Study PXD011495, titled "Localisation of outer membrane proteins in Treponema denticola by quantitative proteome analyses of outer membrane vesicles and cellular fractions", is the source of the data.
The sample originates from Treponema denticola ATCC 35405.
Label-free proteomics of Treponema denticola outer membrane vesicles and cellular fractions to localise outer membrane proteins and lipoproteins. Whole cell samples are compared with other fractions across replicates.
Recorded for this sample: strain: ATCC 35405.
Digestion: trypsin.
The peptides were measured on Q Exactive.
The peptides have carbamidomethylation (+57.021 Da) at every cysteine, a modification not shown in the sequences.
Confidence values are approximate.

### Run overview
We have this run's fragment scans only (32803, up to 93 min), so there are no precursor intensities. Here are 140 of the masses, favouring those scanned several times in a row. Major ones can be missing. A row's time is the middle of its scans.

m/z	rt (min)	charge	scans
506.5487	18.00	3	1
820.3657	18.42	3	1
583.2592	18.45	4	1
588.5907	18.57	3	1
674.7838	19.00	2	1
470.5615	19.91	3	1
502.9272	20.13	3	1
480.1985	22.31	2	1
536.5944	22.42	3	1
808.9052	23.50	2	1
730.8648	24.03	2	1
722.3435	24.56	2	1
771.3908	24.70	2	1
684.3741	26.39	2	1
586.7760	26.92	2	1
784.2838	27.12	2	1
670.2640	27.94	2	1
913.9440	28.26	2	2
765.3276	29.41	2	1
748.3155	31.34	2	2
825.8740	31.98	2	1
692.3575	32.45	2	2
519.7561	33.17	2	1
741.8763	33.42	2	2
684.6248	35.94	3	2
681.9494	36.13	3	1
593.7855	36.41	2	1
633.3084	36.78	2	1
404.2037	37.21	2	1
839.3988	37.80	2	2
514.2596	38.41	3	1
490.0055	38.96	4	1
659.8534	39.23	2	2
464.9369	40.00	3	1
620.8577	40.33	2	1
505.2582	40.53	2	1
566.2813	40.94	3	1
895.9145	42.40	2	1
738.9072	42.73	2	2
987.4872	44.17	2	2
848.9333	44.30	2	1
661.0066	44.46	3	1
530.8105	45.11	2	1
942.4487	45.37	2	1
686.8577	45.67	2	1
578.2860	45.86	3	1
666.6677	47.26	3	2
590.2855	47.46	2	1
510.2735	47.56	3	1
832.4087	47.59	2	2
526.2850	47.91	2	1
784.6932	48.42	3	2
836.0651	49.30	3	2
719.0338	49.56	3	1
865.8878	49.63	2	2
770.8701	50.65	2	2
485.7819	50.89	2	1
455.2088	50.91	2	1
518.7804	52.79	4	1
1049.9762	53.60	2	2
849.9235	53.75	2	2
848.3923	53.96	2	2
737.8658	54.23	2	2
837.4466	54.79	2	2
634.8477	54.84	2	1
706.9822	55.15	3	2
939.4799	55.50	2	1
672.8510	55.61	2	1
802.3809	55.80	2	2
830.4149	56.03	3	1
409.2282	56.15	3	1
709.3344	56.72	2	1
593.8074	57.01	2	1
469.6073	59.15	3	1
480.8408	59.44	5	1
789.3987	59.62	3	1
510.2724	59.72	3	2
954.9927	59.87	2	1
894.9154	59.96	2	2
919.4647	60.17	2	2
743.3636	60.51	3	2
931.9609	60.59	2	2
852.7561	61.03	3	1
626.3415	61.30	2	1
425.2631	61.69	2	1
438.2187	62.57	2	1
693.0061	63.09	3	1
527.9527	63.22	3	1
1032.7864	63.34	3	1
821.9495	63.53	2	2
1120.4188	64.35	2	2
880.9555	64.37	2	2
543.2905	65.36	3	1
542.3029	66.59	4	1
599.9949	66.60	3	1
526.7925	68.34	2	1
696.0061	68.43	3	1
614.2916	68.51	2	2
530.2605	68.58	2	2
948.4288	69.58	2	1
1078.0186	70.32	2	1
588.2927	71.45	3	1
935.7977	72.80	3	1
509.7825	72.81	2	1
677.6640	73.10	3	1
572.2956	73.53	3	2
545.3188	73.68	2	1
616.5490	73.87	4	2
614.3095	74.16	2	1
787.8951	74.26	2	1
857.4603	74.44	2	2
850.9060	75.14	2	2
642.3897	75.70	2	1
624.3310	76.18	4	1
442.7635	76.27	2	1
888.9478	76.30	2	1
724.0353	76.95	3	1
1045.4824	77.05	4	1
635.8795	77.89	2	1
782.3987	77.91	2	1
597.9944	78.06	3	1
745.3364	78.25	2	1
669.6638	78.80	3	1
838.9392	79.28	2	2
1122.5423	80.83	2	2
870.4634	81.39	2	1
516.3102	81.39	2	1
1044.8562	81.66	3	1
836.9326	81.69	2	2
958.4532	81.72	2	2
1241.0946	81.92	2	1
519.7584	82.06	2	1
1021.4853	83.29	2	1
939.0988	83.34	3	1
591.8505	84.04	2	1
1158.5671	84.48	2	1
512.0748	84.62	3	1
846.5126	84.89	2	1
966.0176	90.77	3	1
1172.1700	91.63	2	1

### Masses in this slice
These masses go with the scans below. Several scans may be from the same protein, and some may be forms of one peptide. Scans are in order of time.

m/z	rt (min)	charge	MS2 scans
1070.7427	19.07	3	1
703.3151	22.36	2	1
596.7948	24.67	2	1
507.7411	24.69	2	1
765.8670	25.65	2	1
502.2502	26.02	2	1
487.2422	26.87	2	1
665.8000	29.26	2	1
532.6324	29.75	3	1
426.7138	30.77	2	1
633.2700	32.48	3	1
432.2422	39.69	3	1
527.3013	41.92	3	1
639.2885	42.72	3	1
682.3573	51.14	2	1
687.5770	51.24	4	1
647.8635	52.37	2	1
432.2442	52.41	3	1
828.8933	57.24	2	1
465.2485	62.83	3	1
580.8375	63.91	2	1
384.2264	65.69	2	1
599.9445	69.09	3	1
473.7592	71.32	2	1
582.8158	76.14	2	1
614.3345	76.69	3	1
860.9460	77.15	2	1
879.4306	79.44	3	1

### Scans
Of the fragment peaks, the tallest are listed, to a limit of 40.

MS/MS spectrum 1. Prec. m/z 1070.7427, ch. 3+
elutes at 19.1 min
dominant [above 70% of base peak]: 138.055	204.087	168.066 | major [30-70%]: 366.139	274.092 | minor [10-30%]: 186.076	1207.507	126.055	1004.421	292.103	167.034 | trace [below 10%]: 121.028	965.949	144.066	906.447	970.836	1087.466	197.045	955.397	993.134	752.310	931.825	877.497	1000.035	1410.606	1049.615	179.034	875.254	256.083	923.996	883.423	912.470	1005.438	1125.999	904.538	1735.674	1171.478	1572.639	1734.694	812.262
Annotated peaks: none made
Candidates, best first: unknown

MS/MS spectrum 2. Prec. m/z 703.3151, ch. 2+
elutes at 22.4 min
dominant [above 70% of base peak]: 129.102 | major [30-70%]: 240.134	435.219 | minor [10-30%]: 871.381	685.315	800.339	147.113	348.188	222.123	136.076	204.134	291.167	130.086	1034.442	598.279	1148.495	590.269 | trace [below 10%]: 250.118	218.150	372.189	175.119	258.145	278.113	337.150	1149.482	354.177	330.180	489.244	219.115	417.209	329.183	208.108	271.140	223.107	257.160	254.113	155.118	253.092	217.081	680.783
Annotated peaks: y1 +K at 147.113 | y2 +G at 204.134 | y3 +S at 291.167 | y4 +G at 348.188 | y5 +S at 435.219 | y6 +Y at 598.279 | y7 +S at 685.315 | y8 +D at 800.339 | y9 +A at 871.381 | y10 +Y at 1034.442 | y11 +N at 1148.495 | b2 +EK at 258.145 | b3 +N at 372.189 | y1-H2O at 129.102 | y1-NH3 at 130.086 | y4-H2O at 330.180 | y5-H2O at 417.209 | b2-H2O at 240.134 | b3-H2O at 354.177 | int NY-CO at 250.118 | int NY at 278.113 | Y immonium at 136.076
Candidates, best first:
* EKNYADSYSGSGK, 0.99
Protein: AAA-ATPase-like domain-containing protein (TDE_2519, Q73JW8)

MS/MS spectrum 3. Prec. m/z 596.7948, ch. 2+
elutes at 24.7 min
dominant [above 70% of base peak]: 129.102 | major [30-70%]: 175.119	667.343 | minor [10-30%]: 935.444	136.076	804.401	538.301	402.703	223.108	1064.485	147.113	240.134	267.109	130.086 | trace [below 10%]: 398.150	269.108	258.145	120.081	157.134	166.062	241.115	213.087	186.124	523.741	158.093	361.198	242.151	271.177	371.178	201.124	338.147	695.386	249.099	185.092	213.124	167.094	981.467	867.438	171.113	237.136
Annotated peaks: y1 +R at 175.119 | y4 +SYI at 538.301 | y5 +E at 667.343 | y6 +H at 804.401 | y6++ at 402.703 | y7 +M at 935.444 | y8 +E at 1064.485 | b2 +KE at 258.145 | y1-NH3 at 158.093 | y2-NH3 at 271.177 | y8-H2O++ at 523.741 | b2-H2O at 240.134 | b3-H2O at 371.178 | int HE-H2O at 249.099 | int HE at 267.109 | int MH at 269.108 | int EMH at 398.150 | Y immonium at 136.076
Candidates, best first:
* KEMHESYIR, 0.99
Protein: Aminotransferase, DegT/DnrJ/EryC1/StrS family (TDE_1590, Q73MB9)

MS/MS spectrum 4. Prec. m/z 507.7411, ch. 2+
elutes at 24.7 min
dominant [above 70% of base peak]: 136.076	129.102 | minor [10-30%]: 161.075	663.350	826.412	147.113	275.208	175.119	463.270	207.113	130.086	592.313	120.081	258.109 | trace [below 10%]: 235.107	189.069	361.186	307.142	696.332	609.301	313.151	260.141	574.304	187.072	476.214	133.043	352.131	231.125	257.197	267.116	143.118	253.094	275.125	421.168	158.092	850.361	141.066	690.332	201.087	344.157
Annotated peaks: y1 +K at 147.113 | y2 +K at 275.208 | y4 +GM at 463.270 | y5 +E at 592.313 | y6 +A at 663.350 | y7 +Y at 826.412 | b2 +GM at 189.069 | b3 +Y at 352.131 | y1-H2O at 129.102 | y1-NH3 at 130.086 | y2-H2O at 257.197 | y5-H2O at 574.304 | b8-H2O at 850.361 | a2 at 161.075 | int EG at 187.072 | int AE at 201.087 | int YA-CO at 207.113 | int YA at 235.107 | int AEG at 258.109 | int MK at 260.141 | Y immonium at 136.076
Candidates, best first:
* GMYAEGMKK, 0.99
Protein: Lysine--tRNA ligase (lysS, Q73JY6)

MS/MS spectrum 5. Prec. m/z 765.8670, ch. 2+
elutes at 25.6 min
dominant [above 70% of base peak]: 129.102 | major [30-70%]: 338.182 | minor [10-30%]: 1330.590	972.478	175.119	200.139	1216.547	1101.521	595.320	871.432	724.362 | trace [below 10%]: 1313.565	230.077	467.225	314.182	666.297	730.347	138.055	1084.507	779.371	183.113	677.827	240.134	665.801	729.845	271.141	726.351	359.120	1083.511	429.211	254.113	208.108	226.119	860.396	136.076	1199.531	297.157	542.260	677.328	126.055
Annotated peaks: y1 +R at 175.119 | y2 +Y at 338.182 | y3 +E at 467.225 | y4 +K at 595.320 | y5 +E at 724.362 | y6 +F at 871.432 | y7 +T at 972.478 | y8 +E at 1101.521 | y9 +D at 1216.547 | y10 +N at 1330.590 | y10++ at 665.801 | y11++ +K at 729.845 | b2 +AK at 200.139 | b3 +N at 314.182 | b4 +D at 429.211 | y8-H2O at 1083.511 | y8-H2O++ at 542.260 | y9-NH3 at 1199.531 | y10-NH3 at 1313.565 | b2-NH3 at 183.113 | b3-NH3 at 297.157 | int ND at 230.077 | int NDE at 359.120 | Y immonium at 136.076 | y10++ isotope at 666.297 | y11++ isotope at 730.347 | y8-H2O isotope at 1084.507
Candidates, best first:
* AKNDETFEKEYR with an M+1 precursor, 0.99
Protein: Lysine--tRNA ligase (lysS, Q73JY6)

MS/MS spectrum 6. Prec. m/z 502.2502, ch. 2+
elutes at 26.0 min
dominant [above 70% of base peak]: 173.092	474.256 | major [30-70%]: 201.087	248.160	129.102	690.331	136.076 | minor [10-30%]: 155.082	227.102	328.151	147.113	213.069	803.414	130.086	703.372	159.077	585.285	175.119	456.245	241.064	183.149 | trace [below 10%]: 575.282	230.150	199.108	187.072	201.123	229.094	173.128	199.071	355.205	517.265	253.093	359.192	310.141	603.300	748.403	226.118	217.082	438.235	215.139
Annotated peaks: y1 +K at 147.113 | y2 +T at 248.160 | y4 +PE at 474.256 | y5 +E at 603.300 | y6 +S at 690.331 | y7 +L at 803.414 | b2 +AE at 201.087 | y1-H2O at 129.102 | y1-NH3 at 130.086 | y2-H2O at 230.150 | y3-H2O at 359.192 | y4-H2O at 456.245 | y5-H2O at 585.285 | a2 at 173.092 | int LS-CO at 173.128 | int SE-H2O at 199.071 | int EP-CO at 199.108 | int LS at 201.123 | int SE at 217.082 | int EP at 227.102 | int PET-H2O at 310.141 | int PET at 328.151
Candidates, best first:
* AELSEPETK, 0.99
Protein: Lysine--tRNA ligase (lysS, Q73JY6)

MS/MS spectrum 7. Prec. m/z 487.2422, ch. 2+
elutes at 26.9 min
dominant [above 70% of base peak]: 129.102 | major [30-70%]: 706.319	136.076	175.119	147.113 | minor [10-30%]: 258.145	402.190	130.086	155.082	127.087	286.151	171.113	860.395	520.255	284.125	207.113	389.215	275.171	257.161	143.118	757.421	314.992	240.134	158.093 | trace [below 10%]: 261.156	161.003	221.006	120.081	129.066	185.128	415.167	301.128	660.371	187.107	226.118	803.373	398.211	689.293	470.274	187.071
Annotated peaks: y1 +K at 147.113 | y2 +Q at 275.171 | y3 +N at 389.215 | y4 +M at 520.255 | y6 +GE at 706.319 | y7 +P at 803.373 | y7++ at 402.190 | y8 +G at 860.395 | b2 +IG at 171.113 | y1-H2O at 129.102 | y1-NH3 at 130.086 | y2-H2O at 257.161 | y2-NH3 at 258.145 | y6-NH3 at 689.293 | a2 at 143.118 | int PGE at 284.125 | int PGEM at 415.167
Candidates, best first:
* IGPGEMNQK, 0.99
Protein: Aminotransferase, DegT/DnrJ/EryC1/StrS family (TDE_1590, Q73MB9)

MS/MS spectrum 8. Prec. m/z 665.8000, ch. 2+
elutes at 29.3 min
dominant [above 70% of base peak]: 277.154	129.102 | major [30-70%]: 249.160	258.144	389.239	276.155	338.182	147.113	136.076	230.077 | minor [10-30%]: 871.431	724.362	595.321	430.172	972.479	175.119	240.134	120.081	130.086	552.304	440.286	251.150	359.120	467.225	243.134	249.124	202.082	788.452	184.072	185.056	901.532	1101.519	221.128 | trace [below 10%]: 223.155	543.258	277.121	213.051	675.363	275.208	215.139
Annotated peaks: y1 +R at 175.119 | y2 +Y at 338.182 | y3 +E at 467.225 | y4 +K at 595.321 | y5 +E at 724.362 | y6 +F at 871.431 | y7 +T at 972.479 | y8 +E at 1101.519 | b2 +ND at 230.077 | b3 +E at 359.120 | b2-NH3 at 213.051 | a2 at 202.082 | F immonium at 120.081 | Y immonium at 136.076
Candidates, best first:
* NDETFEKEYR, 0.99
Protein: Lysine--tRNA ligase (lysS, Q73JY6)

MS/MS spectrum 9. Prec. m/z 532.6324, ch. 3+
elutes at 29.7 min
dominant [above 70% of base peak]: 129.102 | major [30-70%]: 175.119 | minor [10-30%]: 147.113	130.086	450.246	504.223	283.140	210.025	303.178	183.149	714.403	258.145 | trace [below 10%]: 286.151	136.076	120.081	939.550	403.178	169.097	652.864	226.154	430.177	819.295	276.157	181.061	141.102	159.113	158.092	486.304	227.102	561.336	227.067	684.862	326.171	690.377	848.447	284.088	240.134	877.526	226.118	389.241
Annotated peaks: y1 +K at 147.113 | y2 +E at 276.157 | y3 +L at 389.241 | y6 +PEV at 714.403 | y8 +PK at 939.550 | y12++ at 684.862 | y1-H2O at 129.102 | y1-NH3 at 130.086 | y2-H2O at 258.145 | y12-CH4SO++ at 652.864
Candidates, best first:
* KVPANM[Oxidation]PKPEVLEK, 0.90
Protein: Lysine--tRNA ligase (lysS, Q73JY6)

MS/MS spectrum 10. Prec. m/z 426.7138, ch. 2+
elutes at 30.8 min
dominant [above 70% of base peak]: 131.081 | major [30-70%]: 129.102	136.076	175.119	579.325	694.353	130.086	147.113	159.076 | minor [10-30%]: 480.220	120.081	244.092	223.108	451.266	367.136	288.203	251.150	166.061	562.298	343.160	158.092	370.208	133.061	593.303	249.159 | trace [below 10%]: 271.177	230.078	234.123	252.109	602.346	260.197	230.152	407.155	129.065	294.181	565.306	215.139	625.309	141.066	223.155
Annotated peaks: y1 +R at 175.119 | y2 +L at 288.203 | y3 +Y at 451.266 | y4 +Q at 579.325 | y5 +D at 694.353 | b2 +SA at 159.076 | y1-NH3 at 158.092 | y2-NH3 at 271.177 | y4-NH3 at 562.298 | b2-H2O at 141.066 | a2 at 131.081 | int DQ at 244.092 | int DQY at 407.155 | Y immonium at 136.076
Candidates, best first:
* SADQYLR, 0.99
Protein: AAA-ATPase-like domain-containing protein (TDE_2519, Q73JW8)

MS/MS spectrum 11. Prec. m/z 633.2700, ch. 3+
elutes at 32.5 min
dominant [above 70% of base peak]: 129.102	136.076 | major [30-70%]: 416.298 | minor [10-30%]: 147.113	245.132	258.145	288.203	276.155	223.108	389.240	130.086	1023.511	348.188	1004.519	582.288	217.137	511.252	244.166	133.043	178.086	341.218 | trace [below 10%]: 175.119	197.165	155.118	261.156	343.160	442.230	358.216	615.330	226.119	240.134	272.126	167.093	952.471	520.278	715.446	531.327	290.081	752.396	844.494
Annotated peaks: y1 +K at 147.113 | y3 +LR at 416.298 | y4 +D at 531.327 | y6 +AL at 715.446 | y7 +E at 844.494 | y8 +C at 1004.519 | y1-H2O at 129.102 | y1-NH3 at 130.086 | a2 at 223.108 | C(cam) immonium at 133.043 | Y immonium at 136.076
Candidates, best first:
* YSCECGHCEALDLRK, 0.90
Protein: Lysine--tRNA ligase (lysS, Q73JY6)

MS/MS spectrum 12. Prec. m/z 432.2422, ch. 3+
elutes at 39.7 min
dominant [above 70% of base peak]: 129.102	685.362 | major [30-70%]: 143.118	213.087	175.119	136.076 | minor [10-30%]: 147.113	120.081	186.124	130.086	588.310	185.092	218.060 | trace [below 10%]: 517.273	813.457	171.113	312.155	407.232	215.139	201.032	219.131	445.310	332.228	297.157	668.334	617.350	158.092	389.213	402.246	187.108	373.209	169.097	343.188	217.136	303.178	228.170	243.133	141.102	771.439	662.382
Annotated peaks: y1 +R at 175.119 | y3 +VD at 389.213 | y4 +Q at 517.273 | y5 +A at 588.310 | y6 +P at 685.362 | y6++ at 343.188 | y7 +K at 813.457 | y7++ at 407.232 | b2 +GL at 171.113 | y1-NH3 at 158.092 | y6-NH3 at 668.334 | a2 at 143.118 | int PAQ at 297.157 | int PDV at 312.155
Candidates, best first:
* GLPDVKPAQVDR, 0.99
Protein: Lysine--tRNA ligase (lysS, Q73JY6)

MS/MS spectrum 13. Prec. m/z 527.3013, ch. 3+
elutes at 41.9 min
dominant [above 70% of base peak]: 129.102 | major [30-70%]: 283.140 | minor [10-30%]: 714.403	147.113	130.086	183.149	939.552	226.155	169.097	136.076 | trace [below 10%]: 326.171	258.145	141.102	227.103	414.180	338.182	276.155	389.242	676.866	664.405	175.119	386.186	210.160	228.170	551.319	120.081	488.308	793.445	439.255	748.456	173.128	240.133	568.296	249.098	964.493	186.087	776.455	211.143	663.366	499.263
Relative to scan 9, this peptide measures about 15.99 Da lighter. Shared peaks include that scan's y1, y2, y3, y6 and y8. Shifted by that mass, divided by the ion's charge: that scan's y12++ to 676.866.
Annotated peaks: y1 +K at 147.113 | y2 +E at 276.155 | y3 +L at 389.242 | y4 +V at 488.308 | y6 +PE at 714.403 | y8 +PK at 939.552 | y12++ at 676.866 | b2 +KV at 228.170 | y1-H2O at 129.102 | y1-NH3 at 130.086 | y2-H2O at 258.145 | b2-H2O at 210.160 | b2-NH3 at 211.143 | int PAN at 283.140 | int PEV at 326.171 | int PANM at 414.180 | int PEVL at 439.255 | int PKPEV at 551.319 | int PEVLE at 568.296 | int PKPEVL at 664.405
Candidates, best first:
* KVPANMPKPEVLEK, 0.99
Protein: Lysine--tRNA ligase (lysS, Q73JY6)

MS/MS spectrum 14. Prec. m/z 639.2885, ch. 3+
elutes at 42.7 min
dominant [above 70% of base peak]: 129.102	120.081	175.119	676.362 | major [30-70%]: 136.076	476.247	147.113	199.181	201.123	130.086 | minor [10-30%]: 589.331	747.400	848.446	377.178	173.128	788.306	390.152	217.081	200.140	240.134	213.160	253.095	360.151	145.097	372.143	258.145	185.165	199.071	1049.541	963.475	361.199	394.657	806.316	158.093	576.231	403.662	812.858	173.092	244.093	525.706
Annotated peaks: y1 +R at 175.119 | y3 +SD at 377.178 | y4 +V at 476.247 | y5 +L at 589.331 | y6 +S at 676.362 | y7 +A at 747.400 | y8 +T at 848.446 | y9 +D at 963.475 | b2 +DH at 253.095 | b3 +H at 390.152 | b8 at 806.316 | b8++ at 403.662 | y1-NH3 at 158.093 | b3-H2O at 372.143 | b8-H2O at 788.306 | b8-H2O++ at 394.657 | b10-H2O++ at 525.706 | b11-H2O++ at 576.231 | int TA-CO at 145.097 | int TA at 173.092 | int SL-CO at 173.128 | int LV-CO at 185.165 | int DT-H2O at 199.071 | int SL at 201.123 | int LV at 213.160 | int DT at 217.081 | F immonium at 120.081
Candidates, best first:
* DHHSQGGSFDTASLVSDR, 0.99
Protein: Lysine--tRNA ligase (lysS, Q73JY6)

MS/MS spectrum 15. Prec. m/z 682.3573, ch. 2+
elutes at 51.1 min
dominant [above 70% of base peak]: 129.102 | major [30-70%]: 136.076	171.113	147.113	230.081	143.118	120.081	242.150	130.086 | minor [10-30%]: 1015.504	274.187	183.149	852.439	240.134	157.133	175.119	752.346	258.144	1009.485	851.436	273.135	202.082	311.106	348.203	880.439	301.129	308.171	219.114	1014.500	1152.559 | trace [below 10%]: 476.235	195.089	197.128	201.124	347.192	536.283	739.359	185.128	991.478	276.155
Annotated peaks: y1 +K at 147.113 | y2 +E at 276.155 | y3 +A at 347.192 | y4 +E at 476.235 | y6 +FE at 752.346 | y7 +K at 880.439 | y8 +E at 1009.485 | b2 +GL at 171.113 | b3 +A at 242.150 | y1-H2O at 129.102 | y1-NH3 at 130.086 | y2-H2O at 258.144 | y8-H2O at 991.478 | a2 at 143.118 | F immonium at 120.081
Candidates, best first:
* GLAIEKFEEAEK, 0.99
Protein: AAA-ATPase-like domain-containing protein (TDE_2519, Q73JW8)

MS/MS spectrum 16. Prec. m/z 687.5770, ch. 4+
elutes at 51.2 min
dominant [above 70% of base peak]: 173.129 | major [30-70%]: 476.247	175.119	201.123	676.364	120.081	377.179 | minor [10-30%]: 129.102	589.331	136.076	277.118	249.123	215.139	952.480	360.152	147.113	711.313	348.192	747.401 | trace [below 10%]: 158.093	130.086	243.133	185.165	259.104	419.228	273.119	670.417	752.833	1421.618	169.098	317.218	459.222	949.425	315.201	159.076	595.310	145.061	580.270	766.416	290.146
Annotated peaks: y1 +R at 175.119 | y2 +D at 290.146 | y3 +S at 377.179 | y4 +V at 476.247 | y5 +L at 589.331 | y6 +S at 676.364 | y7 +A at 747.401 | b2 +TV at 201.123 | b3 +F at 348.192 | b18++ at 949.425 | y1-NH3 at 158.093 | y2-NH3 at 273.119 | y3-NH3 at 360.152 | b4-H2O at 459.222 | a2 at 173.129 | int GS at 145.061 | int AS at 159.076 | int PA at 169.098 | int FE-CO at 249.123 | int FE at 277.118 | F immonium at 120.081
Candidates, best first:
* TVFEPAGKDHHSQGGSFDTASLVSDR with an M+2 precursor, 0.90
Protein: Lysine--tRNA ligase (lysS, Q73JY6)

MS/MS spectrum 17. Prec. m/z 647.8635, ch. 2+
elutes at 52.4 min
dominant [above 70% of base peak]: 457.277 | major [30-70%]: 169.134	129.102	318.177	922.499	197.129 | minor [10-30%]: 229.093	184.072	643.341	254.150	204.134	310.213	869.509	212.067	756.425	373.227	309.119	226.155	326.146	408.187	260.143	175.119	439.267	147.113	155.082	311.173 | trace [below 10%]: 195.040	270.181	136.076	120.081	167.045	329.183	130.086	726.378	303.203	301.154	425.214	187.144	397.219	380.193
Annotated peaks: y1 +K at 147.113 | y2 +G at 204.134 | y3 +V at 303.203 | y5 +PG at 457.277 | y7 +GE at 643.341 | y8 +I at 756.425 | y9 +L at 869.509 | b2 +NN at 229.093 | b3 +P at 326.146 | b4 +V at 425.214 | y1-H2O at 129.102 | y1-NH3 at 130.086 | b2-NH3 at 212.067 | b3-NH3 at 309.119 | b4-NH3 at 408.187 | a4 at 397.219 | int PGV at 254.150 | int PVL at 310.213 | int NPV at 311.173
Candidates, best first:
* NNPVLIGEPGVGK with an M+1 precursor, 0.90
Protein: Chaperone protein ClpB (clpB, Q73K92)

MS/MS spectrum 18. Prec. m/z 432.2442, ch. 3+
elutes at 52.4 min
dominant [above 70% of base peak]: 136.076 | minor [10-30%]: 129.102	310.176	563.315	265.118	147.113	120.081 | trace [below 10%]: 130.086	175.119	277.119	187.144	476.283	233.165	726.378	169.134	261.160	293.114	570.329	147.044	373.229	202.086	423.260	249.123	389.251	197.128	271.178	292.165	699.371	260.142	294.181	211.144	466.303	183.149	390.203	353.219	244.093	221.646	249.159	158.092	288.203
Annotated peaks: y1 +R at 175.119 | y2 +I at 288.203 | y3 +T at 389.251 | y4 +S at 476.283 | y5 +S at 563.315 | y6 +Y at 726.378 | b2 +MK at 260.142 | b3 +I at 373.229 | y1-NH3 at 158.092 | y2-NH3 at 271.178 | int PV-CO at 169.134 | int IP-CO at 183.149 | int PV at 197.128 | int IP at 211.144 | Y immonium at 136.076
Candidates, best first:
* MKIPVYSSTIR, 0.99
Protein: Aminotransferase, DegT/DnrJ/EryC1/StrS family (TDE_1590, Q73MB9)

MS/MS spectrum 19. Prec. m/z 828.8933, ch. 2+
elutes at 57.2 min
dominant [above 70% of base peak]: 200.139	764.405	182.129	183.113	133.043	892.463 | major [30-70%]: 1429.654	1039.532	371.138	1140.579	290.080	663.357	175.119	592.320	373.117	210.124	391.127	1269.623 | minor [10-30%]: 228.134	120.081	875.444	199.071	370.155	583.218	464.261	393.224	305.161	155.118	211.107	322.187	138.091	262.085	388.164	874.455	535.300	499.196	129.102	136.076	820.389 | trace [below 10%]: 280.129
Annotated peaks: y1 +R at 175.119 | y2 +F at 322.187 | y3 +A at 393.224 | y4 +A at 464.261 | y5 +A at 535.300 | y6 +G at 592.320 | y7 +A at 663.357 | y8 +T at 764.405 | y9 +Q at 892.463 | y10 +F at 1039.532 | y11 +T at 1140.579 | y12 +E at 1269.623 | y13 +C at 1429.654 | b2 +QV at 228.134 | b3 +C at 388.164 | y2-NH3 at 305.161 | y9-H2O at 874.455 | y9-NH3 at 875.444 | b2-H2O at 210.124 | b2-NH3 at 211.107 | b3-H2O at 370.155 | b3-NH3 at 371.138 | b4-H2O at 499.196 | a2 at 200.139 | int CE-CO at 262.085 | int CE at 290.080 | int CET-H2O at 373.117 | int CET at 391.127 | F immonium at 120.081 | C(cam) immonium at 133.043
Candidates, best first:
* QVCETFQTAGAAAFR, 0.99
Protein: Aminotransferase, DegT/DnrJ/EryC1/StrS family (TDE_1590, Q73MB9)

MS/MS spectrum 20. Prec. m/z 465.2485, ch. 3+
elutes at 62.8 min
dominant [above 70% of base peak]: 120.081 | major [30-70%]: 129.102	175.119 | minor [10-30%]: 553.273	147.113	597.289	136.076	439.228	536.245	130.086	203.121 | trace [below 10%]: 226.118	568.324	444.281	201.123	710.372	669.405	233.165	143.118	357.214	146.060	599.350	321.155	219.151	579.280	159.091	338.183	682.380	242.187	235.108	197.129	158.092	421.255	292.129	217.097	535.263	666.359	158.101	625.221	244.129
Annotated peaks: y1 +R at 175.119 | y2 +Y at 338.183 | y3 +T at 439.228 | y4 +N at 553.273 | y5 +L at 666.359 | y9++ at 568.324 | y1-NH3 at 158.092 | y2-NH3 at 321.155 | y4-H2O at 535.263 | y4-NH3 at 536.245 | b5-H2O at 597.289 | b6-H2O at 710.372 | int LKD at 357.214 | Y immonium at 136.076
Candidates, best first:
* EELKDILNTYR, 0.99
Protein: Lysine--tRNA ligase (lysS, Q73JY6)

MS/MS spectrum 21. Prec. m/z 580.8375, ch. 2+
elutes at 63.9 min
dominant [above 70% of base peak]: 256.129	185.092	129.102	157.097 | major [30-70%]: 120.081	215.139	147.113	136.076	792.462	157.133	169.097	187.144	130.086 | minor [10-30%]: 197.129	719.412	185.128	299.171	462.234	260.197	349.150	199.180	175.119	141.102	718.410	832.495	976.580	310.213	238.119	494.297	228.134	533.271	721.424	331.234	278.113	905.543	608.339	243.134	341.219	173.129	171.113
Annotated peaks: y1 +K at 147.113 | y2 +L at 260.197 | y3 +A at 331.234 | y4 +Y at 494.297 | y5 +N at 608.339 | y6 +L at 721.424 | y7 +A at 792.462 | y8 +I at 905.543 | y9 +A at 976.580 | b2 +SP at 185.092 | b3 +A at 256.129 | y1-H2O at 129.102 | y1-NH3 at 130.086 | b3-H2O at 238.119 | a2 at 157.097 | a3 at 228.134 | int PA-CO at 141.102 | int AI-CO at 157.133 | int PA at 169.097 | int AI at 185.128 | int NY at 278.113 | int ALN at 299.171 | int NYA at 349.150 | int ALNY at 462.234 | Y immonium at 136.076
Candidates, best first:
* SPAIALNYALK, 0.99
Protein: Aminotransferase, DegT/DnrJ/EryC1/StrS family (TDE_1590, Q73MB9)

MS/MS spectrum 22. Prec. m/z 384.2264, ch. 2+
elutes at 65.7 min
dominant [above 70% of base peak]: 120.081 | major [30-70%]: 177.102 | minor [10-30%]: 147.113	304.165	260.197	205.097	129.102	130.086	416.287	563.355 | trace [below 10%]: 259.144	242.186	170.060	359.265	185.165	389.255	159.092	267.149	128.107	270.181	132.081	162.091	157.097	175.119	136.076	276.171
Annotated peaks: y1 +K at 147.113 | y2 +I at 260.197 | y3 +V at 359.265 | y4 +G at 416.287 | y5 +F at 563.355 | b2 +GF at 205.097 | y1-H2O at 129.102 | y1-NH3 at 130.086 | y2-H2O at 242.186 | a2 at 177.102 | int GV at 157.097 | int GVI at 270.181 | int FGV at 304.165 | F immonium at 120.081
Candidates, best first:
* GFFGVIK, 0.99
Protein: AAA-ATPase-like domain-containing protein (TDE_2519, Q73JW8)

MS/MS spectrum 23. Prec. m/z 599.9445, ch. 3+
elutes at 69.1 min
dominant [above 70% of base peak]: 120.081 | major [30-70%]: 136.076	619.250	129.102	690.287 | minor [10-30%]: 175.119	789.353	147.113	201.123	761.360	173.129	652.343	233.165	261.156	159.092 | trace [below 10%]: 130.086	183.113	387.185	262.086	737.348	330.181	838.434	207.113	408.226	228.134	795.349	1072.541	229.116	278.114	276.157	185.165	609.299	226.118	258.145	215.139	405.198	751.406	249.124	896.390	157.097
Annotated peaks: y1 +K at 147.113 | y2 +E at 276.157 | y3 +E at 405.198 | y6 +CMV at 795.349 | y7 +T at 896.390 | b5 at 619.250 | b6 +A at 690.287 | b7 +V at 789.353 | y1-H2O at 129.102 | y1-NH3 at 130.086 | y2-H2O at 258.145 | y3-H2O at 387.185 | a7 at 761.360
Candidates, best first:
* RSEMDAVLTCMVEEK, 0.99
Protein: Aminotransferase, DegT/DnrJ/EryC1/StrS family (TDE_1590, Q73MB9)

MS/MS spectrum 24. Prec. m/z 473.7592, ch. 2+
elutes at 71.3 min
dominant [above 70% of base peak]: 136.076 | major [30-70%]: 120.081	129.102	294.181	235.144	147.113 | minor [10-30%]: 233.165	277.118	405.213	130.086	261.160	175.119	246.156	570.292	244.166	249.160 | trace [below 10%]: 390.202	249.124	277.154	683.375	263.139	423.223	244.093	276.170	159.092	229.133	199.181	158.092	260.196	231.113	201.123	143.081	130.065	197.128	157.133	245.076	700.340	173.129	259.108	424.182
Annotated peaks: y1 +K at 147.113 | y2 +F at 294.181 | y3 +E at 423.223 | y4 +F at 570.292 | y5 +I at 683.375 | b2 +VY at 263.139 | y1-H2O at 129.102 | y1-NH3 at 130.086 | y2-H2O at 276.170 | y2-NH3 at 277.154 | y3-H2O at 405.213 | a2 at 235.144 | int IF-CO at 233.165 | int FE-CO at 249.124 | int FE-H2O at 259.108 | int IF at 261.160 | int FE at 277.118 | int IFE at 390.202 | F immonium at 120.081 | Y immonium at 136.076
Candidates, best first:
* VYIFEFK with an M+1 precursor, 0.99
Protein: AAA-ATPase-like domain-containing protein (TDE_2519, Q73JW8)

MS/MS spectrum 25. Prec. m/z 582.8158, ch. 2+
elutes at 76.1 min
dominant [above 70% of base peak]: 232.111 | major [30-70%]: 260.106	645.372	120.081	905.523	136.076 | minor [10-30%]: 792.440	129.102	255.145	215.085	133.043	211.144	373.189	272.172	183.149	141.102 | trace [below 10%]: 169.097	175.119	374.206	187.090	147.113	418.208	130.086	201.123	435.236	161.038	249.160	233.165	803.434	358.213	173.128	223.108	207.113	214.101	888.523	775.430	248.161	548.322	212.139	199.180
Annotated peaks: y1 +R at 175.119 | y2 +P at 272.172 | y3 +Y at 435.236 | y4 +L at 548.322 | y5 +P at 645.372 | y6 +F at 792.440 | y7 +L at 905.523 | b2 +CV at 260.106 | b3 +L at 373.189 | y2-NH3 at 255.145 | y3-NH3 at 418.208 | a1 at 133.043 | a2 at 232.111 | int PL-CO at 183.149 | int PL at 211.144 | int LFP at 358.213 | int PLY at 374.206 | F immonium at 120.081 | Y immonium at 136.076
Candidates, best first:
* CVLFPLYPR, 0.99
Protein: Aminotransferase, DegT/DnrJ/EryC1/StrS family (TDE_1590, Q73MB9)

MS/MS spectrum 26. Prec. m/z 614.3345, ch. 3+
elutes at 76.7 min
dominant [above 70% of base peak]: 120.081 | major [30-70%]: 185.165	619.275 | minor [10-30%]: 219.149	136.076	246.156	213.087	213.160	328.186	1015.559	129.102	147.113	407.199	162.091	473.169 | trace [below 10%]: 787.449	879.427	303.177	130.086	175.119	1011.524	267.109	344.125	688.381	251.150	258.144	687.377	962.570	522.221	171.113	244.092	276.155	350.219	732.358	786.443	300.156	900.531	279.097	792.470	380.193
Annotated peaks: y1 +K at 147.113 | y2 +E at 276.155 | y3 +M at 407.199 | y4 +D at 522.221 | y5 +P at 619.275 | y6 +L at 732.358 | y7 +F at 879.427 | b2 +VL at 213.160 | b9 at 962.570 | y1-H2O at 129.102 | y1-NH3 at 130.086 | y2-H2O at 258.144 | a2 at 185.165 | int LG at 171.113 | int PD at 213.087 | int LH at 251.150 | int HE at 267.109 | int PDM at 344.125 | int VLH at 350.219 | int LHE at 380.193 | int PDME at 473.169 | F immonium at 120.081
Candidates, best first:
* VLVLHETLGFLPDMEK, 0.99
Protein: Aminotransferase, DegT/DnrJ/EryC1/StrS family (TDE_1590, Q73MB9)

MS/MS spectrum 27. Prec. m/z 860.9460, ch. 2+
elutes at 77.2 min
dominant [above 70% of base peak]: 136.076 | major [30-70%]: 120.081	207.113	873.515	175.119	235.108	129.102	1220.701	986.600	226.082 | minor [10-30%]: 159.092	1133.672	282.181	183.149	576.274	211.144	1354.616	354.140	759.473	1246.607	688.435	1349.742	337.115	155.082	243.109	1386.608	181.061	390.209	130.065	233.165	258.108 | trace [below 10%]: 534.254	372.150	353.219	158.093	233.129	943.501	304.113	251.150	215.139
Annotated peaks: y1 +R at 175.119 | y6 at 688.435 | y7 +A at 759.473 | y8 +N at 873.515 | y9 +I at 986.600 | y10 +F at 1133.672 | y11 +S at 1220.701 | y12 +E at 1349.742 | b3 +ENQ at 372.150 | y1-NH3 at 158.093 | b2-H2O at 226.082 | b3-H2O at 354.140 | int SF-CO at 207.113 | int SF at 235.108 | int NQ at 243.109 | int QE at 258.108 | F immonium at 120.081
Candidates, best first:
* ENQESFINASSLLLR, 0.99
Protein: Aminotransferase, DegT/DnrJ/EryC1/StrS family (TDE_1590, Q73MB9)

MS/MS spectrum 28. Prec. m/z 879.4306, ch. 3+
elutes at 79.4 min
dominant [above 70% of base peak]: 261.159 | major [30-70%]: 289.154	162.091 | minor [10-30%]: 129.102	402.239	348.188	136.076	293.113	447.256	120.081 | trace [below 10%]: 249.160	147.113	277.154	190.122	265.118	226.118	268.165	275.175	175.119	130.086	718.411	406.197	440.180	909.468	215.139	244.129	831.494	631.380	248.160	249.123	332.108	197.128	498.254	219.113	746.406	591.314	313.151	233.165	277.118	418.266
Annotated peaks: none made
Candidates, best first: none found

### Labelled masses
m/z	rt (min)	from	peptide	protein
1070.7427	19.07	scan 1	unlabelled	-
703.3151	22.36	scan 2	EKNYADSYSGSGK	AAA-ATPase-like domain-containing protein (Q73JW8)
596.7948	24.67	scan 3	KEMHESYIR	Aminotransferase, DegT/DnrJ/EryC1/StrS family (Q73MB9)
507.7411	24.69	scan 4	GMYAEGMKK	lysS
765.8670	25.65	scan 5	AKNDETFEKEYR with an M+1 precursor	lysS
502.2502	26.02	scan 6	AELSEPETK	lysS
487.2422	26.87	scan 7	IGPGEMNQK	Aminotransferase, DegT/DnrJ/EryC1/StrS family (Q73MB9)
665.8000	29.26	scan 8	NDETFEKEYR	lysS
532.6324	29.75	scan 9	KVPANM[Oxidation]PKPEVLEK	lysS
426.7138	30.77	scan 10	SADQYLR	AAA-ATPase-like domain-containing protein (Q73JW8)
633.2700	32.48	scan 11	YSCECGHCEALDLRK	lysS
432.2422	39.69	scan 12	GLPDVKPAQVDR	lysS
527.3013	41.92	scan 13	KVPANMPKPEVLEK	lysS
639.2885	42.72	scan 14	DHHSQGGSFDTASLVSDR	lysS
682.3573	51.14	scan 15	GLAIEKFEEAEK	AAA-ATPase-like domain-containing protein (Q73JW8)
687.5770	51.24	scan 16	TVFEPAGKDHHSQGGSFDTASLVSDR with an M+2 precursor	lysS
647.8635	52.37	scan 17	NNPVLIGEPGVGK with an M+1 precursor	clpB
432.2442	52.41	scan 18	MKIPVYSSTIR	Aminotransferase, DegT/DnrJ/EryC1/StrS family (Q73MB9)
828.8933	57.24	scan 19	QVCETFQTAGAAAFR	Aminotransferase, DegT/DnrJ/EryC1/StrS family (Q73MB9)
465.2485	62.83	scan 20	EELKDILNTYR	lysS
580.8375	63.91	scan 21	SPAIALNYALK	Aminotransferase, DegT/DnrJ/EryC1/StrS family (Q73MB9)
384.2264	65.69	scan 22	GFFGVIK	AAA-ATPase-like domain-containing protein (Q73JW8)
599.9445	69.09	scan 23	RSEMDAVLTCMVEEK	Aminotransferase, DegT/DnrJ/EryC1/StrS family (Q73MB9)
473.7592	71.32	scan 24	VYIFEFK with an M+1 precursor	AAA-ATPase-like domain-containing protein (Q73JW8)
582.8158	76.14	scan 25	CVLFPLYPR	Aminotransferase, DegT/DnrJ/EryC1/StrS family (Q73MB9)
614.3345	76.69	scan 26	VLVLHETLGFLPDMEK	Aminotransferase, DegT/DnrJ/EryC1/StrS family (Q73MB9)
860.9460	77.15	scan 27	ENQESFINASSLLLR	Aminotransferase, DegT/DnrJ/EryC1/StrS family (Q73MB9)
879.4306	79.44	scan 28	unlabelled	-

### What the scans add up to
- Scans 2, 10, 15, 22 and 24: 5 peptides of AAA-ATPase-like domain-containing protein (TDE_2519, Q73JW8). These scans cover residues 71-82, 183-196, 477-483 and 499-511 of its 536 residues.
- Scans 3, 7, 18, 19, 21, 23, 25, 26 and 27: 9 peptides of Aminotransferase, DegT/DnrJ/EryC1/StrS family (TDE_1590, Q73MB9). These scans cover residues 1-35, 39-64, 122-137, 234-242 and 301-324 of its 341 residues.
- Scans 4, 5, 6, 8, 9, 11, 12, 13, 14, 16 and 20: 10 peptides of Lysine--tRNA ligase (lysS, Q73JY6). These scans cover residues 79-92, 142-150, 156-166, 204-218, 239-264, 351-362, 402-413 and 445-453 of its 528 residues.